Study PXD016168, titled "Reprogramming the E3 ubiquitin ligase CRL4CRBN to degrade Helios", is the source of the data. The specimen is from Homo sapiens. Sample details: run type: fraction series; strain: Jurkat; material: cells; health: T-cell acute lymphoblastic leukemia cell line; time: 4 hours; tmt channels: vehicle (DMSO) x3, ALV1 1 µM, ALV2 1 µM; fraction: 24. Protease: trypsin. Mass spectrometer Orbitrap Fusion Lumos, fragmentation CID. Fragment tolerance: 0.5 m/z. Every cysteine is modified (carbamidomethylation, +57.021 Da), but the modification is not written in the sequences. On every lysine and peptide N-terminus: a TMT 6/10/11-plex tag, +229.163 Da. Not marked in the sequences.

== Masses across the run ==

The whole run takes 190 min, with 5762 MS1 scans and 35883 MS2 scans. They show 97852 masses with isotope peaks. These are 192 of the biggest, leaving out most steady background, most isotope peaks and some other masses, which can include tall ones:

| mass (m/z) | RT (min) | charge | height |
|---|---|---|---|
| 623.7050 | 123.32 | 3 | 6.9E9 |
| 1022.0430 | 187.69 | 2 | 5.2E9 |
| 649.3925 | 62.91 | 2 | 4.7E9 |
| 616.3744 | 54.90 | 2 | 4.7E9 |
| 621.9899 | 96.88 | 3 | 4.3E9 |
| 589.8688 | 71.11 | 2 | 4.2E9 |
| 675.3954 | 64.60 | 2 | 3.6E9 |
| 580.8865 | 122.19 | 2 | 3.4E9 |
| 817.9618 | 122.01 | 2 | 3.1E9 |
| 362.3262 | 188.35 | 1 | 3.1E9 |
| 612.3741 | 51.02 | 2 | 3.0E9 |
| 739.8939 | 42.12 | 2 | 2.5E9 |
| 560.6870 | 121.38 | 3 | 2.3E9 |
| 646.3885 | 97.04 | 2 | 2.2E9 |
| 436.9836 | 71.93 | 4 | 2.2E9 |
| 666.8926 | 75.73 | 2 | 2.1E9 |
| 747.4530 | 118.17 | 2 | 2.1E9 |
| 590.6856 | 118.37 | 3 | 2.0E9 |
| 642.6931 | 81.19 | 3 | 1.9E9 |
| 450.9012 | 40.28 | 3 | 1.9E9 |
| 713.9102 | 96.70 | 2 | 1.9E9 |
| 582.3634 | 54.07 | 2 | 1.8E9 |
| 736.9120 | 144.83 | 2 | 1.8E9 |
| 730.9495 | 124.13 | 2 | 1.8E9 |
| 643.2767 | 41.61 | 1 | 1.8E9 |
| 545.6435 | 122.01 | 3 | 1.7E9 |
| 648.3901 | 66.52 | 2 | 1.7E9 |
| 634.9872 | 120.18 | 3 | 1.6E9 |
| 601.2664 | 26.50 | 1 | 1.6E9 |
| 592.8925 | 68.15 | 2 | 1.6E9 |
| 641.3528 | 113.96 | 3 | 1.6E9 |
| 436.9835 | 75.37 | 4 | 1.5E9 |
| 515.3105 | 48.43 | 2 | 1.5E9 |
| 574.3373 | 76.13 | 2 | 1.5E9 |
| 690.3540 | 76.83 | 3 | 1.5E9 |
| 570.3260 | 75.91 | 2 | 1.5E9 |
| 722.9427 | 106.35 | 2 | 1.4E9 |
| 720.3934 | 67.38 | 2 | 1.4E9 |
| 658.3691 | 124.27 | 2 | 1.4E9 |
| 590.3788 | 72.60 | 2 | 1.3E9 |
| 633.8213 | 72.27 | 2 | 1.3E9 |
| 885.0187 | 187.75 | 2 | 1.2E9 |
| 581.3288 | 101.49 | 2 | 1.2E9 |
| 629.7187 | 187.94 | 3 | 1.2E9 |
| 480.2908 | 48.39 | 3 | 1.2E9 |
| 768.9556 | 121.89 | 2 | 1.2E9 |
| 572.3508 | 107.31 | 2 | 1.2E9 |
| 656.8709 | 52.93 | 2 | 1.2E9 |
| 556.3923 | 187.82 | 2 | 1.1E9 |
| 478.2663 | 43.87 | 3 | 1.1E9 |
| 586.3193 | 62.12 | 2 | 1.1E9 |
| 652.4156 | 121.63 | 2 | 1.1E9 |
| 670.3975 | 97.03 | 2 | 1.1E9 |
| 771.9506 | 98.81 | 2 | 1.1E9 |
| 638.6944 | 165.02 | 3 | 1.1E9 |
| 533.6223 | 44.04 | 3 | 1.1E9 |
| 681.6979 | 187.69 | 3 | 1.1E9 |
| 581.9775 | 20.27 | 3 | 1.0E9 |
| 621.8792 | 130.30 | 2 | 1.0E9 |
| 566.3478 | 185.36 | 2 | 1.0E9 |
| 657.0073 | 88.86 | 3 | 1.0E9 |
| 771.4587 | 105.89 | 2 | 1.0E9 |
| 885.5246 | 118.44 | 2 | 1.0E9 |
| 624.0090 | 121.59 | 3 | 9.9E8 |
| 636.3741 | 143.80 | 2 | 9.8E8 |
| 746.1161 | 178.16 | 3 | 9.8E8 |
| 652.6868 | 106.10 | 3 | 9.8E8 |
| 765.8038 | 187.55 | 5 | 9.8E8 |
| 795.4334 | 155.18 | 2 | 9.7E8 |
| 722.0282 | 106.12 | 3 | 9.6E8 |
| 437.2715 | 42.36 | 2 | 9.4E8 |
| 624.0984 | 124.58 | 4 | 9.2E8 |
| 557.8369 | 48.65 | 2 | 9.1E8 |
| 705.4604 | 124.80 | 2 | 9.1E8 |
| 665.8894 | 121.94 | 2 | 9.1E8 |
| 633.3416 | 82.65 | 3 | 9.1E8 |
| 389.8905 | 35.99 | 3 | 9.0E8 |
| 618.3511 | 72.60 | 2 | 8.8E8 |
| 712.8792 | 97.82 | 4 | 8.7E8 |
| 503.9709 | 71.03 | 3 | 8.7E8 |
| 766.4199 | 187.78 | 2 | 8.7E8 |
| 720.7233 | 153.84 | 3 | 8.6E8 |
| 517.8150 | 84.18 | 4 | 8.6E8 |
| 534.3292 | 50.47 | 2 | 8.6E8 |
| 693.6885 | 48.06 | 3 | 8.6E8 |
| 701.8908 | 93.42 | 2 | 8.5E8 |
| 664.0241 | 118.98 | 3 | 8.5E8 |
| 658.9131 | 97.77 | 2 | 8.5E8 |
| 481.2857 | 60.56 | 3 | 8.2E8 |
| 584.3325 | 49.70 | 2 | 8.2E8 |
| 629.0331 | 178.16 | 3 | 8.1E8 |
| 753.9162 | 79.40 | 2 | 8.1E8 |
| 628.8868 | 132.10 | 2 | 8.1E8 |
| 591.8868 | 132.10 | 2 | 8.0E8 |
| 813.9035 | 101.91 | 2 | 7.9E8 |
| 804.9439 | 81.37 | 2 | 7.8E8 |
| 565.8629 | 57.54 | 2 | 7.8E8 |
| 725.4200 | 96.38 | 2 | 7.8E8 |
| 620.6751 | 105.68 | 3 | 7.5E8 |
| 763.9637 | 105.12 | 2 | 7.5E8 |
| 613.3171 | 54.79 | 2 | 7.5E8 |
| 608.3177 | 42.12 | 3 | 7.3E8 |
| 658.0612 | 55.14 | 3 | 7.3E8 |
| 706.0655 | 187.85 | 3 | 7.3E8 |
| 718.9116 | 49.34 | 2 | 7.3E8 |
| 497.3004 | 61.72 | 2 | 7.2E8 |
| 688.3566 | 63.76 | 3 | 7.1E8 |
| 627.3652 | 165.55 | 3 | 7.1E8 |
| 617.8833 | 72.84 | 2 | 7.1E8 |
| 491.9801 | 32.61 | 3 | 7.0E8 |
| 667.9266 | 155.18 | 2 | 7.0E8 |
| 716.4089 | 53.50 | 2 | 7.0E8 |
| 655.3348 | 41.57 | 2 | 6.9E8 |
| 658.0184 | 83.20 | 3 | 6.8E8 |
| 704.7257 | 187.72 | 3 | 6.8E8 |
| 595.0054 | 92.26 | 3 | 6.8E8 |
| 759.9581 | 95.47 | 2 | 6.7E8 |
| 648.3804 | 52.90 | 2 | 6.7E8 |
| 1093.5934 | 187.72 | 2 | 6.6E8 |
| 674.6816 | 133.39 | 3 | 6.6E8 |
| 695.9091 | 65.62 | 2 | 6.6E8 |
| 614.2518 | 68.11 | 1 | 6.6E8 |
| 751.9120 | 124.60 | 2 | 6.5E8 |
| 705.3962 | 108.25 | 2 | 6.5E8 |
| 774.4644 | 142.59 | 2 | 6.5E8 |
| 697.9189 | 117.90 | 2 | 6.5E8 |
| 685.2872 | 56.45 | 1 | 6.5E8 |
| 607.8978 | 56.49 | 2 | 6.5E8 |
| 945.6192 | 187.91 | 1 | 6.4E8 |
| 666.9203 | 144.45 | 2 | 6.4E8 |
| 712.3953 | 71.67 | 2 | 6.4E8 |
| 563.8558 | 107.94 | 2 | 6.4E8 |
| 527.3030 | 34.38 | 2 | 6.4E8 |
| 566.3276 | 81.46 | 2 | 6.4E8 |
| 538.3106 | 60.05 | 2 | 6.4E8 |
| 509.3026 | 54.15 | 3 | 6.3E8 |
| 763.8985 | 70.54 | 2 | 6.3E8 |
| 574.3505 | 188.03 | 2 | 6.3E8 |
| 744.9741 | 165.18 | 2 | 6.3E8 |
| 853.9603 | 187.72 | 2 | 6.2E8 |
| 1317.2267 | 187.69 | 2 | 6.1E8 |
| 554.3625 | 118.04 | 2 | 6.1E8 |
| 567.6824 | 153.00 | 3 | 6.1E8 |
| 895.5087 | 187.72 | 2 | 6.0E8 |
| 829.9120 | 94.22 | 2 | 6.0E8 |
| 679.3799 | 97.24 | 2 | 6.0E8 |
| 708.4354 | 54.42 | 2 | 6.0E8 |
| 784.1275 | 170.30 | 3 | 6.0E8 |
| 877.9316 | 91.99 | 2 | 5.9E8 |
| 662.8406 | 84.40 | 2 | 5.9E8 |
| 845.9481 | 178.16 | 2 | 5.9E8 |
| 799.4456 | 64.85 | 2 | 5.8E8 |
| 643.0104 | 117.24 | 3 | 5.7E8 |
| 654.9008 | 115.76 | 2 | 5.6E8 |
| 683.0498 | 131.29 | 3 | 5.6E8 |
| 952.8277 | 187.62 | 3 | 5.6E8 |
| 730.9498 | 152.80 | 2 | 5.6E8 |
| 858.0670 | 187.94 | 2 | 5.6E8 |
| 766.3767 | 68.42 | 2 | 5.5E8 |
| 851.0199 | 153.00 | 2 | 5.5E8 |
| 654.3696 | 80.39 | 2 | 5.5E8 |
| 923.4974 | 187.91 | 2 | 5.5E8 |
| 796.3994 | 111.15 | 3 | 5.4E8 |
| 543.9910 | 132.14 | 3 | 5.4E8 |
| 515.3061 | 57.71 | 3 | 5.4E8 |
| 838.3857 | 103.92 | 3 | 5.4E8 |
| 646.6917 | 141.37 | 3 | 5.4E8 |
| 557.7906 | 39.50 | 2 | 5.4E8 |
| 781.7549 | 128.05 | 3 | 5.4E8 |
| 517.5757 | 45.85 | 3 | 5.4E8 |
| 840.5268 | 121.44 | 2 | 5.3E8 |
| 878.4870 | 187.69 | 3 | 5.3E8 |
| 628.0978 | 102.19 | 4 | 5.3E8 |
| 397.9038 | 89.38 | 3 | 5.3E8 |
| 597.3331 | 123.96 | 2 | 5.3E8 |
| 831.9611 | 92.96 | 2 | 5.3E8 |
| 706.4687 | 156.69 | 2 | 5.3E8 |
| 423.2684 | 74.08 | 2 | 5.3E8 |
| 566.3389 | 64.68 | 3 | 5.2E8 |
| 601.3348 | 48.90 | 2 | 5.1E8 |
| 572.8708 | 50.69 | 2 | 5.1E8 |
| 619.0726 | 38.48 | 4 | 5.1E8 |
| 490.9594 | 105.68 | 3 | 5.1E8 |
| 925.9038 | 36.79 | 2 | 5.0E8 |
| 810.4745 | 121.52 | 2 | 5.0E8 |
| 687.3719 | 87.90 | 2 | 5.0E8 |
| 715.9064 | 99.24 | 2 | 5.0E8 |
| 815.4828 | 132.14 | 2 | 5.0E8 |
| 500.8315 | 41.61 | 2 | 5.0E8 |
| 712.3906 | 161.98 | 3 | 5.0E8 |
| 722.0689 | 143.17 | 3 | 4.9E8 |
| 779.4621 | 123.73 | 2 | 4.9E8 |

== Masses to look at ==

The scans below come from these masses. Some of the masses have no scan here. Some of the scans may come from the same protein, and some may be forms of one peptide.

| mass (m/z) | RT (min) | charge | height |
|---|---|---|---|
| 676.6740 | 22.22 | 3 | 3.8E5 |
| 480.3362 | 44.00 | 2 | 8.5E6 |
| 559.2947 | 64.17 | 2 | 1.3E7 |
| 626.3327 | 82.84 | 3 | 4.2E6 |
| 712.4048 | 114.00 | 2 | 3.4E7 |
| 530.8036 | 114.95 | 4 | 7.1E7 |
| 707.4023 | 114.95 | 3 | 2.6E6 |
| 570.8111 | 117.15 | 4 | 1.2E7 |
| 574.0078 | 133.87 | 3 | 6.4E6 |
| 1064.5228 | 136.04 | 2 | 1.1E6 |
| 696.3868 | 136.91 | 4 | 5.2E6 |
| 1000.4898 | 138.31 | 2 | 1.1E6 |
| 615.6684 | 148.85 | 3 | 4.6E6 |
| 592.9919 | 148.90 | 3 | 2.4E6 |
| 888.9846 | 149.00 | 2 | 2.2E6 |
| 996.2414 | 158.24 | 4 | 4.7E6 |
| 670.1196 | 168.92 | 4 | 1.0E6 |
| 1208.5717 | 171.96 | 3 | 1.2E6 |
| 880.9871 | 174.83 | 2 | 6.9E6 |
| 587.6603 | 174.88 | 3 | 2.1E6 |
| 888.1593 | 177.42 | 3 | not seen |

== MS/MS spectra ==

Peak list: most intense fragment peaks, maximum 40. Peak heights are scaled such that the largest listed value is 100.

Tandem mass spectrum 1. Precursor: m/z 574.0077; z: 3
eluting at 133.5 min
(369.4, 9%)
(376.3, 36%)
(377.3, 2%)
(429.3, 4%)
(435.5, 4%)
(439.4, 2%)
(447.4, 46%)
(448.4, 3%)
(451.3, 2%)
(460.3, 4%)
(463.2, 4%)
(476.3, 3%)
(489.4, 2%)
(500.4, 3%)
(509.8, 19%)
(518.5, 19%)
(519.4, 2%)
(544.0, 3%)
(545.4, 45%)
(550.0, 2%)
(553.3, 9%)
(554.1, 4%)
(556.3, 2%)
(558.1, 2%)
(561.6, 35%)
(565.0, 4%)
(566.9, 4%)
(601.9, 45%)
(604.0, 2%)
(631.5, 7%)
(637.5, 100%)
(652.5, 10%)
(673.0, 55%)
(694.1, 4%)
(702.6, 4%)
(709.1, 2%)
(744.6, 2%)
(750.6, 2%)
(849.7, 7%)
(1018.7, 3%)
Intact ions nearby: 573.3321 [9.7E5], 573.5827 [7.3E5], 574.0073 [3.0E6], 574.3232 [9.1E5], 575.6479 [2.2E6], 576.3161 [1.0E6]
Hits:
1. DTNVM[+15.9949]LVALAAK - almost certain
Source protein: Cytoskeleton-associated protein 5 (CKAP5, Q14008)
Ion assignments:
376.3 → y1+
447.4 → y2+
518.5 → y3+
631.5 → y4+
702.6 → y5+
460.3 → b6++
1018.7 → b7+
509.8 → b7++
545.4 → b8++
601.9 → b9++
637.5 → b10++
673.0 → b11++
429.3 → y2-H2O+
500.4 → y3-H2O+
451.3 → b6-H2O++
377.3 → y1+ isotope
448.4 → y2+ isotope
519.4 → y3+ isotope

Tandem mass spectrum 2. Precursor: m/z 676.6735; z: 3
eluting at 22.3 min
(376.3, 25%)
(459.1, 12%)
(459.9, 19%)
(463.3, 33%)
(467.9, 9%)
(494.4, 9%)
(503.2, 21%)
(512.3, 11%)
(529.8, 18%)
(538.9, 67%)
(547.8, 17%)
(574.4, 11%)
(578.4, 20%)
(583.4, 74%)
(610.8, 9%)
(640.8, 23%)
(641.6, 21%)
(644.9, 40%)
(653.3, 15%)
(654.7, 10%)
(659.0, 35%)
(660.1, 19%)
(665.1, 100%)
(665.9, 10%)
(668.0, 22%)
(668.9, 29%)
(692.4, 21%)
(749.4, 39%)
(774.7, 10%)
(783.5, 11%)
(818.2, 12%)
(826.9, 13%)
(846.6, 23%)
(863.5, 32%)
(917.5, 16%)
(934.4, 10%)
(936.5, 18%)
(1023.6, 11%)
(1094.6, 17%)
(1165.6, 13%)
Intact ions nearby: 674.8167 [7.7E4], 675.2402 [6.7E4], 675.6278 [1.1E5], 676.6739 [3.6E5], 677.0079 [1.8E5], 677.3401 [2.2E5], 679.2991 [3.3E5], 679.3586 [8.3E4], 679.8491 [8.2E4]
Hits:
1. IM[+15.9949]SSNSASAANGNDSK - almost certain
Source protein: Polypyrimidine tract-binding protein 1 (PTBP1, P26599)
Ion assignments:
376.3 → y1+
463.3 → y2+
578.4 → y3+
692.4 → y4+
749.4 → y5+
863.5 → y6+
934.4 → y7+
467.9 → y7++
936.5 → b7+
1023.6 → b8+
512.3 → b8++
1094.6 → b9+
547.8 → b9++
1165.6 → b10+
583.4 → b10++
640.8 → b11++
668.9 → b12++
783.5 → b14++
826.9 → b15++
494.4 → y8-H2O++
538.9 → b9-H2O++
503.2 → y8++ or b8-H2O++

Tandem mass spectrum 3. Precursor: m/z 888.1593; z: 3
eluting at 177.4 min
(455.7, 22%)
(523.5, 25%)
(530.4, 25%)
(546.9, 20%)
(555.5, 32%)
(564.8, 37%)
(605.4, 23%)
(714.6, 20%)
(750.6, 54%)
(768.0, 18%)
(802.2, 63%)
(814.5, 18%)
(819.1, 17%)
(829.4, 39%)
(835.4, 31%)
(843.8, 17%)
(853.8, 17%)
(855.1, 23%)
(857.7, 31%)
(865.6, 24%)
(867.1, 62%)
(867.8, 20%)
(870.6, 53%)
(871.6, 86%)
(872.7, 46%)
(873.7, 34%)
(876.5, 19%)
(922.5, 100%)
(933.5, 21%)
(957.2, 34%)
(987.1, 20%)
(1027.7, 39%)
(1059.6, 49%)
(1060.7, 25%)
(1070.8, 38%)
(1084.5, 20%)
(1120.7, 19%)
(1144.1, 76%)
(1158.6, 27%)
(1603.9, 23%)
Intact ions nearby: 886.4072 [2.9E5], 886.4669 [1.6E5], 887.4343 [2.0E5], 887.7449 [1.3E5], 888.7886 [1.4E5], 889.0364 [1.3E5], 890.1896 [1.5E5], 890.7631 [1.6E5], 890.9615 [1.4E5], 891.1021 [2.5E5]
Hits:
1. NAALN[+0.9840]TIVTVYNVHGDQVFK - more likely than not
2. N[+0.9840]AALNTIVTVYNVHGDQVFK - less likely
Source protein: Cytoskeleton-associated protein 5 (CKAP5, Q14008)
Ion assignments (best match):
523.5 → y2+
750.6 → y4+
865.6 → y5+
922.5 → y6+
1059.6 → y7+
530.4 → y7++
1158.6 → y8+
768.0 → y11++
867.8 → y13++
714.6 → b5+
1027.7 → b8+
564.8 → b9++
1603.9 → b13+
957.2 → b16++
1070.8 → b18++
1144.1 → b19++
605.4 → y3-NH3+ or b10-H2O++
1060.7 → y7+ isotope

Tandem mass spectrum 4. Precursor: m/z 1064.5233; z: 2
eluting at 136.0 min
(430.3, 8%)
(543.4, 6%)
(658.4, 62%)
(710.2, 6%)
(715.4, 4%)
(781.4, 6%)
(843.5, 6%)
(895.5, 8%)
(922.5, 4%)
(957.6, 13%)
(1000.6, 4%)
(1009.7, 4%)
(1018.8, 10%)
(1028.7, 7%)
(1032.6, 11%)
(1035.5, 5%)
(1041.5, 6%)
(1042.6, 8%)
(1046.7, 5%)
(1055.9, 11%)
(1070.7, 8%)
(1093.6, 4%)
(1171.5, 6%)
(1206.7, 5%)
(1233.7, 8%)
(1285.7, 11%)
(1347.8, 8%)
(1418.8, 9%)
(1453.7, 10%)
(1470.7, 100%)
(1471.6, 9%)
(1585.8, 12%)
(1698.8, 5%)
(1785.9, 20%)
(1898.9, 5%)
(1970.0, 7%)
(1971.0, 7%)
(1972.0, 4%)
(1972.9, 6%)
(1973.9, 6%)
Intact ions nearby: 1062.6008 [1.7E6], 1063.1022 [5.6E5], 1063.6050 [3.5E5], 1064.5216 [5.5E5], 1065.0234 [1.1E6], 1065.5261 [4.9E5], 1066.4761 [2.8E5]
Hits:
1. LSLDGQNIYN[+0.9840]ACCTLR - about even
Source protein: Polypyrimidine tract-binding protein 1 (PTBP1, P26599), if the peptide is right
Ion assignments:
895.5 → y7+
1171.5 → y9+
1285.7 → y10+
1470.7 → y12+
1585.8 → y13+
1698.8 → y14+
1785.9 → y15+
430.3 → b2+
543.4 → b3+
658.4 → b4+
715.4 → b5+
843.5 → b6+
957.6 → b7+
1070.7 → b8+
1233.7 → b9+
1041.5 → y8-NH3+
1453.7 → y12-NH3+
1042.6 → a8+
1055.9 → prec-H2O++
1471.6 → y12+ isotope

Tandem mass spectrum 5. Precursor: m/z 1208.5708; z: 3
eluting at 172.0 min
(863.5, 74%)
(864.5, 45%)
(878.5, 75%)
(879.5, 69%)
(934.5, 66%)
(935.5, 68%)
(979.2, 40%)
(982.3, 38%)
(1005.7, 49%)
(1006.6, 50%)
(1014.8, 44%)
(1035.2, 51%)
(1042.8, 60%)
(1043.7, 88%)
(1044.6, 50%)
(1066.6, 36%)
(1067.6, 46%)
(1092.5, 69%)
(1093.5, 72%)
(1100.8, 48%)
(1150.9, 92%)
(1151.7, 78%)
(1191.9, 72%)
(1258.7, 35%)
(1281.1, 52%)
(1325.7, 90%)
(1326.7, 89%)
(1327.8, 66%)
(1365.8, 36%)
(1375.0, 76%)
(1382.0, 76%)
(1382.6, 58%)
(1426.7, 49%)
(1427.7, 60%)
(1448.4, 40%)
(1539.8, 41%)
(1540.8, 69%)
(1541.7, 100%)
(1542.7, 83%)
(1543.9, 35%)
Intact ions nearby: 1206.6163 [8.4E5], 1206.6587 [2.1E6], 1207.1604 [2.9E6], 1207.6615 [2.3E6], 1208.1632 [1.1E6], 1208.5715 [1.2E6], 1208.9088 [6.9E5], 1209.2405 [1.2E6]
Hits:
1. GSDELFSTCVTNGPFIMSSNSASAANGNDSK - highly likely
Source protein: Polypyrimidine tract-binding protein 1 (PTBP1, P26599)
Ion assignments:
863.5 → y6+
934.5 → y7+
1005.7 → y8+
1092.5 → y9+
1042.8 → y19++
878.5 → b6+
1066.6 → b8+
1325.7 → b10+
1426.7 → b11+
1540.8 → b12+
1043.7 → b17++
864.5 → y6+ isotope
1326.7 → b10+ isotope

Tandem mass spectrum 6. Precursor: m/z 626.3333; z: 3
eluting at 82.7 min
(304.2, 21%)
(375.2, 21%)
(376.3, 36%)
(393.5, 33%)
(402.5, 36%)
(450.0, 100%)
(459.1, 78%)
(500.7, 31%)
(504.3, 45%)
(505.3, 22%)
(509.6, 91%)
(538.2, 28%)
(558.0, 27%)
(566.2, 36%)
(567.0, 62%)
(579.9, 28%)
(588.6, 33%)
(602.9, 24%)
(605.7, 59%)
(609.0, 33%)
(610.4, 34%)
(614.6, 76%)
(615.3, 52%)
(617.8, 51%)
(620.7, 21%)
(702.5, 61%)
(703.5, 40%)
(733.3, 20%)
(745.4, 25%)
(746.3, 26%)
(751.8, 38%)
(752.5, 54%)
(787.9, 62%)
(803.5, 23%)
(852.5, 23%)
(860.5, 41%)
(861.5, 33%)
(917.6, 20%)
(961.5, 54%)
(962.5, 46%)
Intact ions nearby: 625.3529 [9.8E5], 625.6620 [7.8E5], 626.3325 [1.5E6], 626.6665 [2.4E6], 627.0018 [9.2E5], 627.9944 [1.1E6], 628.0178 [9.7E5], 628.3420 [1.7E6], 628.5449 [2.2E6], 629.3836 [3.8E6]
Hits:
1. STQGVTLTDLQEAER - almost certain
Source protein: Protein phosphatase 1 regulatory subunit 12B (PPP1R12B, O60237)
Ion assignments:
304.2 → y2+
375.2 → y3+
504.3 → y4+
745.4 → y6+
860.5 → y7+
961.5 → y8+
538.2 → y9++
588.6 → y10++
702.5 → b5+
803.5 → b6+
459.1 → b7++
509.6 → b8++
567.0 → b9++
751.8 → b12++
450.0 → b7-H2O++
558.0 → b9-H2O++
614.6 → b10-H2O++
620.7 → prec-H2O+++

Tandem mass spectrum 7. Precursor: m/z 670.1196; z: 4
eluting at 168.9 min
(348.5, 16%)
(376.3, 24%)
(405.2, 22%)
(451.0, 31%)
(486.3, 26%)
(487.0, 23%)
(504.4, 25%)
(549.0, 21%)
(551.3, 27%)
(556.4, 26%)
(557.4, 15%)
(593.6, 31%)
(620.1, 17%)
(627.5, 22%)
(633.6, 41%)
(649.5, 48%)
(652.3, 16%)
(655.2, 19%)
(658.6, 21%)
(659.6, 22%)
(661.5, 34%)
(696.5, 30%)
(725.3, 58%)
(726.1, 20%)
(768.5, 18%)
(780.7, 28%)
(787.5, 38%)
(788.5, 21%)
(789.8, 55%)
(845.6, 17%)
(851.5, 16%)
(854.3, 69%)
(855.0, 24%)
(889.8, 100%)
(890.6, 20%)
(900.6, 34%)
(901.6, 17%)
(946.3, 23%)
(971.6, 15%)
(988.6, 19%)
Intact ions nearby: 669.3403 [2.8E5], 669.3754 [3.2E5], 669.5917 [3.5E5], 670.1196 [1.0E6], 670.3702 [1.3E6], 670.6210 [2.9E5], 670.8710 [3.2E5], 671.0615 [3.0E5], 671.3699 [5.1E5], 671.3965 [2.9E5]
Hits:
1. LVNACLAEELPHIHAFEQK - almost certain
Source protein: BolA-like protein 2 (BOLA2, Q9H3K6)
Ion assignments:
376.3 → y1+
504.4 → y2+
633.6 → y3+
851.5 → y5+
988.6 → y6+
620.1 → y8++
725.3 → y10++
789.8 → y11++
854.3 → y12++
889.8 → y13++
593.6 → y13+++
946.3 → y14++
556.4 → b3+
627.5 → b4+
787.5 → b5+
900.6 → b6+
768.5 → b18+++
659.6 → y9-H2O++
971.6 → b7+ or y6-NH3+
788.5 → b5+ isotope
901.6 → b6+ isotope

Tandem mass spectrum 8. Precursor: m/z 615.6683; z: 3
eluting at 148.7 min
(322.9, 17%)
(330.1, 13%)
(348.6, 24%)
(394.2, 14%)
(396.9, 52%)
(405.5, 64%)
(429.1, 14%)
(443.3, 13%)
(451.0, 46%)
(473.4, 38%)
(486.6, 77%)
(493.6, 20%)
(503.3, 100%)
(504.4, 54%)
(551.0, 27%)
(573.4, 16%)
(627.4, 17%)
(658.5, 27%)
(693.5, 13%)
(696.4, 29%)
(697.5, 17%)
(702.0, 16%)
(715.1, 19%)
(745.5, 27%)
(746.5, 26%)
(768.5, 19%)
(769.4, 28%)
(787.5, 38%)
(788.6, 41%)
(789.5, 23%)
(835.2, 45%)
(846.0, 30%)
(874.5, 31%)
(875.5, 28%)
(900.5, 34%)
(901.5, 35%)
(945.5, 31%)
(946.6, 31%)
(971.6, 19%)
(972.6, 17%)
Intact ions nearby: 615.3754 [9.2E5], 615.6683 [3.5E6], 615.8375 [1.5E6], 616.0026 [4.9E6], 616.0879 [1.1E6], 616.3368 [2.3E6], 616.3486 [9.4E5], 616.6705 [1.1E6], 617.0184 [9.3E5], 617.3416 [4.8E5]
Against scan 7, this peptide measures about 832.47 Da lighter. The peaks in common include that scan's b4+, b5+ and b6+. Shifted by that mass, divided by the ion's charge: scan 7's y13++ to 473.4 (y8++ here).
Hits:
1. LVNACLAEELPHIH - almost certain
Source protein: BolA-like protein 2 (BOLA2, Q9H3K6)
Ion assignments:
503.3 → y4+
745.5 → y6+
874.5 → y7+
945.5 → y8+
473.4 → y8++
627.4 → b4+
787.5 → b5+
900.5 → b6+
971.6 → b7+
486.6 → b7++
551.0 → b8++
693.5 → y12-H2O++
769.4 → b5-H2O+

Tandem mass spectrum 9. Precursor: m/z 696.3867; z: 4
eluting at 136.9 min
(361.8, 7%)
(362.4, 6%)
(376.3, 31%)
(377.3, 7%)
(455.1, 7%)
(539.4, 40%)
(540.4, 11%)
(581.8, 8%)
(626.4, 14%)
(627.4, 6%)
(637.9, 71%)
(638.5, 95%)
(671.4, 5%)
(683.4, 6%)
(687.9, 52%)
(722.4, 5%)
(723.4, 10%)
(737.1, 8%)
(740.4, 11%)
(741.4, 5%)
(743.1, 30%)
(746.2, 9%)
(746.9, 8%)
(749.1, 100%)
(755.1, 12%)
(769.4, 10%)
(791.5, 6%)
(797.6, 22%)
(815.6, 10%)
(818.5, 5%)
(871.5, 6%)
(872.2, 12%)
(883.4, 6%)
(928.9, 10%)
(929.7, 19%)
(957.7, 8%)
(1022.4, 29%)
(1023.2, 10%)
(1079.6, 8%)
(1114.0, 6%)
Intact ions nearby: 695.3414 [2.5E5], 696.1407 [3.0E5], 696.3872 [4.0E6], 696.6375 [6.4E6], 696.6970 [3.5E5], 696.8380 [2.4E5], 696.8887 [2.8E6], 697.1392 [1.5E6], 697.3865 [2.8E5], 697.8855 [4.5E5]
Hits:
1. ALEQFVKPEQLDGENSYK - almost certain
Source protein: Ubiquitin carboxyl-terminal hydrolase 42 (USP42, Q9H9J4)
Ion assignments:
376.3 → y1+
539.4 → y2+
626.4 → y3+
740.4 → y4+
755.1 → y11++
671.4 → b4+
818.5 → b5+
637.9 → b7++
871.5 → b11++
928.9 → b12++
957.7 → b13++
1022.4 → b14++
722.4 → y4-H2O+
723.4 → y4-NH3+
377.3 → y1+ isotope
540.4 → y2+ isotope
627.4 → y3+ isotope
741.4 → y4+ isotope

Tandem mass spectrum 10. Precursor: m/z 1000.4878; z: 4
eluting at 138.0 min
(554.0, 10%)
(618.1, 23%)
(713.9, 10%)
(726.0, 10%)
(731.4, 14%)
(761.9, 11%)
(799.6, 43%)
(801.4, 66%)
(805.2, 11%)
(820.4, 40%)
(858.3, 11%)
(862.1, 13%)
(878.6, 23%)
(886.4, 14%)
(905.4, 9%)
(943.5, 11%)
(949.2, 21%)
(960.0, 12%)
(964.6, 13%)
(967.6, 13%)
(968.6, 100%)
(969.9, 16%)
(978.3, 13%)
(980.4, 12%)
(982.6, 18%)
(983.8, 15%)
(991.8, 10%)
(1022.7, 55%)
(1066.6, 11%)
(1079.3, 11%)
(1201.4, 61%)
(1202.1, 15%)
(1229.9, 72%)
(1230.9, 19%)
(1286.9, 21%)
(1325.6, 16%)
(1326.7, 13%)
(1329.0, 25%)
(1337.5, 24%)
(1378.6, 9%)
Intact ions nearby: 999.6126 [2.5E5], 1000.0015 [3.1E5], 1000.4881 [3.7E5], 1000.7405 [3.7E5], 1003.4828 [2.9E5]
Hits:
1. GSDELFSTCVTNGPFIM[+15.9949]SSNSASAAN[+0.9840]GNDSKK as its M+1 isotope - more likely than not
2. GSDELFSTCVTNGPFIM[+15.9949]SSNSASAANGN[+0.9840]DSKK as its M+1 isotope - less likely
Source protein: Polypyrimidine tract-binding protein 1 (PTBP1, P26599)
Ion assignments (best match):
554.0 → y6++
726.0 → y10++
805.2 → y12++
862.1 → y13++
949.2 → y15++
1022.7 → y16++
1079.3 → y17++
1201.4 → y19++
801.4 → y19+++
1229.9 → y20++
1286.9 → y21++
858.3 → y21+++
1337.5 → y22++
618.1 → b4+
731.4 → b5+
878.6 → b6+
1066.6 → b8+
1325.6 → b10+
799.6 → b13++
820.4 → y3+ or y20+++
978.3 → b16++ or y24+++
1326.7 → b10+ isotope

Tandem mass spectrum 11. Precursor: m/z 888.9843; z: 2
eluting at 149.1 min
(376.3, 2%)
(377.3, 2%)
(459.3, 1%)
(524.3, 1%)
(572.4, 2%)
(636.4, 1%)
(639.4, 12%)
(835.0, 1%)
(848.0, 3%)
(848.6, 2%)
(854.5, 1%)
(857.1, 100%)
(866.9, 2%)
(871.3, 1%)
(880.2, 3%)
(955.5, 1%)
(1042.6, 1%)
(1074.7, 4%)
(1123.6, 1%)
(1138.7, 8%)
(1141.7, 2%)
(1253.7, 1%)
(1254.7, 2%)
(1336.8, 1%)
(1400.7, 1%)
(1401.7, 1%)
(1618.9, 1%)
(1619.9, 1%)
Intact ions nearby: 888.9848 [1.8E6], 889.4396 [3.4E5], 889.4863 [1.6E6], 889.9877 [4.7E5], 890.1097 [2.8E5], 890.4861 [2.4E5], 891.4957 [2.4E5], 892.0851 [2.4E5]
Hits:
1. FFDTNTSVLM[+15.9949]K - almost certain
Source protein: Cytoskeleton-associated protein 5 (CKAP5, Q14008)
Ion assignments:
376.3 → y1+
636.4 → y3+
1138.7 → y8+
524.3 → b2+
639.4 → b3+
854.5 → b5+
955.5 → b6+
1042.6 → b7+
1141.7 → b8+
1254.7 → b9+
1123.6 → b8-H2O+
880.2 → prec-H2O++

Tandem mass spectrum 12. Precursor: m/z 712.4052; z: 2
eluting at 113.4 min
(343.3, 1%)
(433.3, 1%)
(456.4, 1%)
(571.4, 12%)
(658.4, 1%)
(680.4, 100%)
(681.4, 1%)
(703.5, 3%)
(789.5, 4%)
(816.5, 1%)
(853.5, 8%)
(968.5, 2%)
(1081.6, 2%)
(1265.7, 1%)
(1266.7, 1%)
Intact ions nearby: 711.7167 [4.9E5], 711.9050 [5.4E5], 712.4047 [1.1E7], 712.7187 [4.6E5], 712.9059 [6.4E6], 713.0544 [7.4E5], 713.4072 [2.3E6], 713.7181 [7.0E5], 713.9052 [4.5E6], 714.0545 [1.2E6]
Hits:
1. LIDSWM[+15.9949]GK - almost certain
Source protein: ATP-dependent DNA helicase Q1 (RECQL, P46063)
Ion assignments:
433.3 → y2+
853.5 → y5+
968.5 → y6+
343.3 → b1+
456.4 → b2+
571.4 → b3+
658.4 → b4+
703.5 → prec-H2O++

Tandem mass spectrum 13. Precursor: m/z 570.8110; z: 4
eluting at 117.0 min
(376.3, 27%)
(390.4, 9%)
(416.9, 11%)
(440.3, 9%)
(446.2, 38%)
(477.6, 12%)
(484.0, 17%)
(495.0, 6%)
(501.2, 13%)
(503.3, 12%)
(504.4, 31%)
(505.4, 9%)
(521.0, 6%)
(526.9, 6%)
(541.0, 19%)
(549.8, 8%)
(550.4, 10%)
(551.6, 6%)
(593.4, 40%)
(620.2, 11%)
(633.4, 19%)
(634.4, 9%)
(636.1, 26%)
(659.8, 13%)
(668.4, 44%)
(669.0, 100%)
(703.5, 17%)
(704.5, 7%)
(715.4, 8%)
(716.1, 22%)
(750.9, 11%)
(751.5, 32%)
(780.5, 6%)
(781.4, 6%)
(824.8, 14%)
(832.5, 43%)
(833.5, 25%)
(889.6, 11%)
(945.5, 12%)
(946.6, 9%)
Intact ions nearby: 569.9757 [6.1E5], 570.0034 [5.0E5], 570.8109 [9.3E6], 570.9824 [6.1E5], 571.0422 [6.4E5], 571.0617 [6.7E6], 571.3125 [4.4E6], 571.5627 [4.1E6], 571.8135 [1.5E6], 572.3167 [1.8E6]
Relative to scan 7, this peptide measures about 397.23 Da lighter. Shared peaks include scan 7's y1+, y2+, y3+ and y8++. Moved by the same mass: that scan's b6+ to 503.3 (b2+ here).
Hits:
1. CLAEELPHIHAFEQK - almost certain
Source protein: BolA-like protein 2 (BOLA2, Q9H3K6)
Ion assignments:
376.3 → y1+
504.4 → y2+
633.4 → y3+
780.5 → y4+
620.2 → y8++
668.4 → y9++
446.2 → y9+++
484.0 → y10+++
526.9 → y11+++
503.3 → b2+
703.5 → b4+
832.5 → b5+
945.5 → b6+
715.4 → b10++
750.9 → b11++
501.2 → b11+++
593.4 → y13+++ or b13+++
505.4 → y2+ isotope
634.4 → y3+ isotope
704.5 → b4+ isotope
946.6 → b6+ isotope

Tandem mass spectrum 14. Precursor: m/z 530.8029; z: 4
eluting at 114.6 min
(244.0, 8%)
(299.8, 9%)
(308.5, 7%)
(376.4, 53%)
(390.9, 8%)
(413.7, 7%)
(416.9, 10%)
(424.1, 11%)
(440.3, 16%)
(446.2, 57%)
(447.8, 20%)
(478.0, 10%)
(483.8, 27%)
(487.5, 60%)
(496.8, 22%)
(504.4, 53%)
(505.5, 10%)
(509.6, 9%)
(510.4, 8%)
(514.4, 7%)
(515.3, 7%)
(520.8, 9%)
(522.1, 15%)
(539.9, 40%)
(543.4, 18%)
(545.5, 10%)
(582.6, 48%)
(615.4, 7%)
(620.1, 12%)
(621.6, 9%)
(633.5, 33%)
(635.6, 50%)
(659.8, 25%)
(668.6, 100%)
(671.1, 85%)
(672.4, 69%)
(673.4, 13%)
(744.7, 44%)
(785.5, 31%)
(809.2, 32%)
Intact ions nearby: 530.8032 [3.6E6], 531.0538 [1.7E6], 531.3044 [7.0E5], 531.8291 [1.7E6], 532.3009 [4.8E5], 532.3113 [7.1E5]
Against scan 13, this peptide measures about 160.03 Da lighter. Shared peaks include that scan's y1+, y2+, y3+, y8++, y9++, y9+++ and y10+++. Shifted by that mass, divided by the ion's charge: that scan's b4+ to 543.4 (b3+ here), b5+ to 672.4 (b4+ here), b6+ to 785.5 (b5+ here), b10++ to 635.6 (b9++ here), b11++ to 671.1 (b10++ here).
Hits:
1. LAEELPHIHAFEQK - almost certain
Source protein: BolA-like protein 2 (BOLA2, Q9H3K6)
Ion assignments:
376.4 → y1+
504.4 → y2+
633.5 → y3+
390.9 → y4++
620.1 → y8++
413.7 → y8+++
668.6 → y9++
446.2 → y9+++
483.8 → y10+++
543.4 → b3+
672.4 → b4+
785.5 → b5+
635.6 → b9++
424.1 → b9+++
671.1 → b10++
447.8 → b10+++
744.7 → b11++
496.8 → b11+++
809.2 → b12++
539.9 → b12+++
582.6 → b13+++
615.4 → y3-H2O+
515.3 → a3+
505.5 → y2+ isotope
673.4 → b4+ isotope

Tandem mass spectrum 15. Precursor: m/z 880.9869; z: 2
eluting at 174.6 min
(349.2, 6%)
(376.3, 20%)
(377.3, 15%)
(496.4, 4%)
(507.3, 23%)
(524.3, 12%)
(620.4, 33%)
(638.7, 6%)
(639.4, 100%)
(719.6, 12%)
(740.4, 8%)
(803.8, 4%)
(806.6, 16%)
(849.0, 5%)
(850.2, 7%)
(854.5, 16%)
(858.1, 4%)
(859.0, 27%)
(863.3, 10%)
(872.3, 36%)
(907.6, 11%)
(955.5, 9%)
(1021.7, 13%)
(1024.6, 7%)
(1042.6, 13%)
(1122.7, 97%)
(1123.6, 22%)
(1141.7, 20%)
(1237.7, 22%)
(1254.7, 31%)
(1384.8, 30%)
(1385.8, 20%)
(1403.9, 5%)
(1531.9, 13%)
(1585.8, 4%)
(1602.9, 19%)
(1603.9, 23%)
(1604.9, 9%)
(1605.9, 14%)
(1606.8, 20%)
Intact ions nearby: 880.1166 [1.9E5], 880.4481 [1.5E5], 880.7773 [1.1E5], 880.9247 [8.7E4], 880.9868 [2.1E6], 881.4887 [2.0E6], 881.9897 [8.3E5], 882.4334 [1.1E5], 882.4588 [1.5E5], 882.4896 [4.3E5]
Compared with scan 11, this peptide measures about 15.99 Da lighter. Recurring here: that scan's b2+, b3+, b5+, b6+, b7+, b8+, b9+ and y1+. Moved by the same mass: scan 11's y3+ to 620.4, y8+ to 1122.7.
Hits:
1. FFDTNTSVLMK - almost certain
Source protein: Cytoskeleton-associated protein 5 (CKAP5, Q14008)
Ion assignments:
376.3 → y1+
507.3 → y2+
620.4 → y3+
719.6 → y4+
806.6 → y5+
907.6 → y6+
1021.7 → y7+
1122.7 → y8+
1237.7 → y9+
1384.8 → y10+
377.3 → b1+
524.3 → b2+
639.4 → b3+
740.4 → b4+
854.5 → b5+
955.5 → b6+
1042.6 → b7+
1141.7 → b8+
1254.7 → b9+
1385.8 → b10+
1024.6 → b7-H2O+
349.2 → a1+
496.4 → a2+
872.3 → prec-H2O++

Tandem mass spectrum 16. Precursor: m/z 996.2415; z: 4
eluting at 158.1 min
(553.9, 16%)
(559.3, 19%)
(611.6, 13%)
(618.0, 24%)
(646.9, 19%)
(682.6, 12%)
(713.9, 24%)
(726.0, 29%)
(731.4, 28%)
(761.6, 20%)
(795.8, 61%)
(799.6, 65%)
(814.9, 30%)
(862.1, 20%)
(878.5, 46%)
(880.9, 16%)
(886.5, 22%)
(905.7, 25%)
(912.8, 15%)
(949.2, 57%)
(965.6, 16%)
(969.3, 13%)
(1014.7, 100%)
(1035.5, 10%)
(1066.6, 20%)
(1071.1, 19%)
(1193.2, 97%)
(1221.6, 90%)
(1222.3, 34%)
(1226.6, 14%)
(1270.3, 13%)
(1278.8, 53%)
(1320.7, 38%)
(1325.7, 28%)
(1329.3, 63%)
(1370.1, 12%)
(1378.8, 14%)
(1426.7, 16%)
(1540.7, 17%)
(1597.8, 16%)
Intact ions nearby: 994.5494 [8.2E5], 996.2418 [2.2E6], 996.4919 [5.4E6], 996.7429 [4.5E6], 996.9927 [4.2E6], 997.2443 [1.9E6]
Compared with scan 5, the neutral mass is about 358.25 Da heavier. Shared peaks include scan 5's b6+, b8+, b10+, b11+ and b12+.
Hits:
1. GSDELFSTCVTNGPFIMSSNSASAAN[+0.9840]GNDSKK - highly likely
2. GSDELFSTCVTNGPFIMSSNSASAANGN[+0.9840]DSKK - less likely
Source protein: Polypyrimidine tract-binding protein 1 (PTBP1, P26599)
Ion assignments (best match):
553.9 → y6++
611.6 → y7++
646.9 → y8++
682.6 → y9++
726.0 → y10++
761.6 → y11++
862.1 → y13++
905.7 → y14++
949.2 → y15++
1014.7 → y16++
1071.1 → y17++
1193.2 → y19++
795.8 → y19+++
814.9 → y20+++
1278.8 → y21++
1329.3 → y22++
886.5 → y22+++
1378.8 → y23++
1035.5 → y26+++
731.4 → b5+
878.5 → b6+
965.6 → b7+
1066.6 → b8+
1226.6 → b9+
1325.7 → b10+
1426.7 → b11+
713.9 → b11++
1540.7 → b12+
1597.8 → b13+
799.6 → b13++
1221.6 → y7+ or y20++

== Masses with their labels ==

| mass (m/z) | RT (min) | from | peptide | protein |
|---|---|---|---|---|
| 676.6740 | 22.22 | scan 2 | IM[+15.9949]SSNSASAANGNDSK | PTBP1 |
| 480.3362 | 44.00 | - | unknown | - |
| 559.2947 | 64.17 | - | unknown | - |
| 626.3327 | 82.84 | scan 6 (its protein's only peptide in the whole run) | STQGVTLTDLQEAER | PPP1R12B (rests on one peptide) |
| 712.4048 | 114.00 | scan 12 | LIDSWM[+15.9949]GK | RECQL |
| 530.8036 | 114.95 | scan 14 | LAEELPHIHAFEQK | BOLA2 |
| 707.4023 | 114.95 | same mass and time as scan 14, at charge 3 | LAEELPHIHAFEQK | BOLA2 |
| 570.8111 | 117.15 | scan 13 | CLAEELPHIHAFEQK | BOLA2 |
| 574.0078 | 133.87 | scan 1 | DTNVM[+15.9949]LVALAAK | CKAP5 |
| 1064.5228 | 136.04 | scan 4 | LSLDGQNIYN[+0.9840]ACCTLR (only a guess) | PTBP1, if the peptide is right |
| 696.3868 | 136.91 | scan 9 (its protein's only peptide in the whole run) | ALEQFVKPEQLDGENSYK | USP42 (rests on one peptide) |
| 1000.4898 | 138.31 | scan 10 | GSDELFSTCVTNGPFIM[+15.9949]SSNSASAAN[+0.9840]GNDSKK as its M+1 isotope (uncertain) | PTBP1 |
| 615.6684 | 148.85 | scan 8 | LVNACLAEELPHIH | BOLA2 |
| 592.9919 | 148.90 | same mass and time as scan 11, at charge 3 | FFDTNTSVLM[+15.9949]K | CKAP5 |
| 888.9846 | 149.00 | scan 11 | FFDTNTSVLM[+15.9949]K | CKAP5 |
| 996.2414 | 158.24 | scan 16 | GSDELFSTCVTNGPFIMSSNSASAAN[+0.9840]GNDSKK (site uncertain) | PTBP1 |
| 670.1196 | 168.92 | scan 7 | LVNACLAEELPHIHAFEQK | BOLA2 |
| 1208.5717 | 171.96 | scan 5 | GSDELFSTCVTNGPFIMSSNSASAANGNDSK | PTBP1 |
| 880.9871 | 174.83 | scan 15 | FFDTNTSVLMK | CKAP5 |
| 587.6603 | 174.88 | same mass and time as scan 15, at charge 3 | FFDTNTSVLMK | CKAP5 |
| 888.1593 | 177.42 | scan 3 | NAALN[+0.9840]TIVTVYNVHGDQVFK (site uncertain) | CKAP5 |

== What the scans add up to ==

- Scans 1, 3, 11 and 15: 3 peptides of Cytoskeleton-associated protein 5 (CKAP5, Q14008). These scans cover residues 331-342, 1253-1263 and 1384-1403 of its 2032 residues.
- Scans 2, 5, 10 and 16: 3 peptides of Polypyrimidine tract-binding protein 1 (PTBP1, P26599). These scans cover residues 15-46 of its 557 residues. Scan 4 may belong here too.
- Scans 7, 8, 13 and 14: 4 peptides of BolA-like protein 2 (BOLA2, Q9H3K6). These scans cover residues 55-73 of its 86 residues.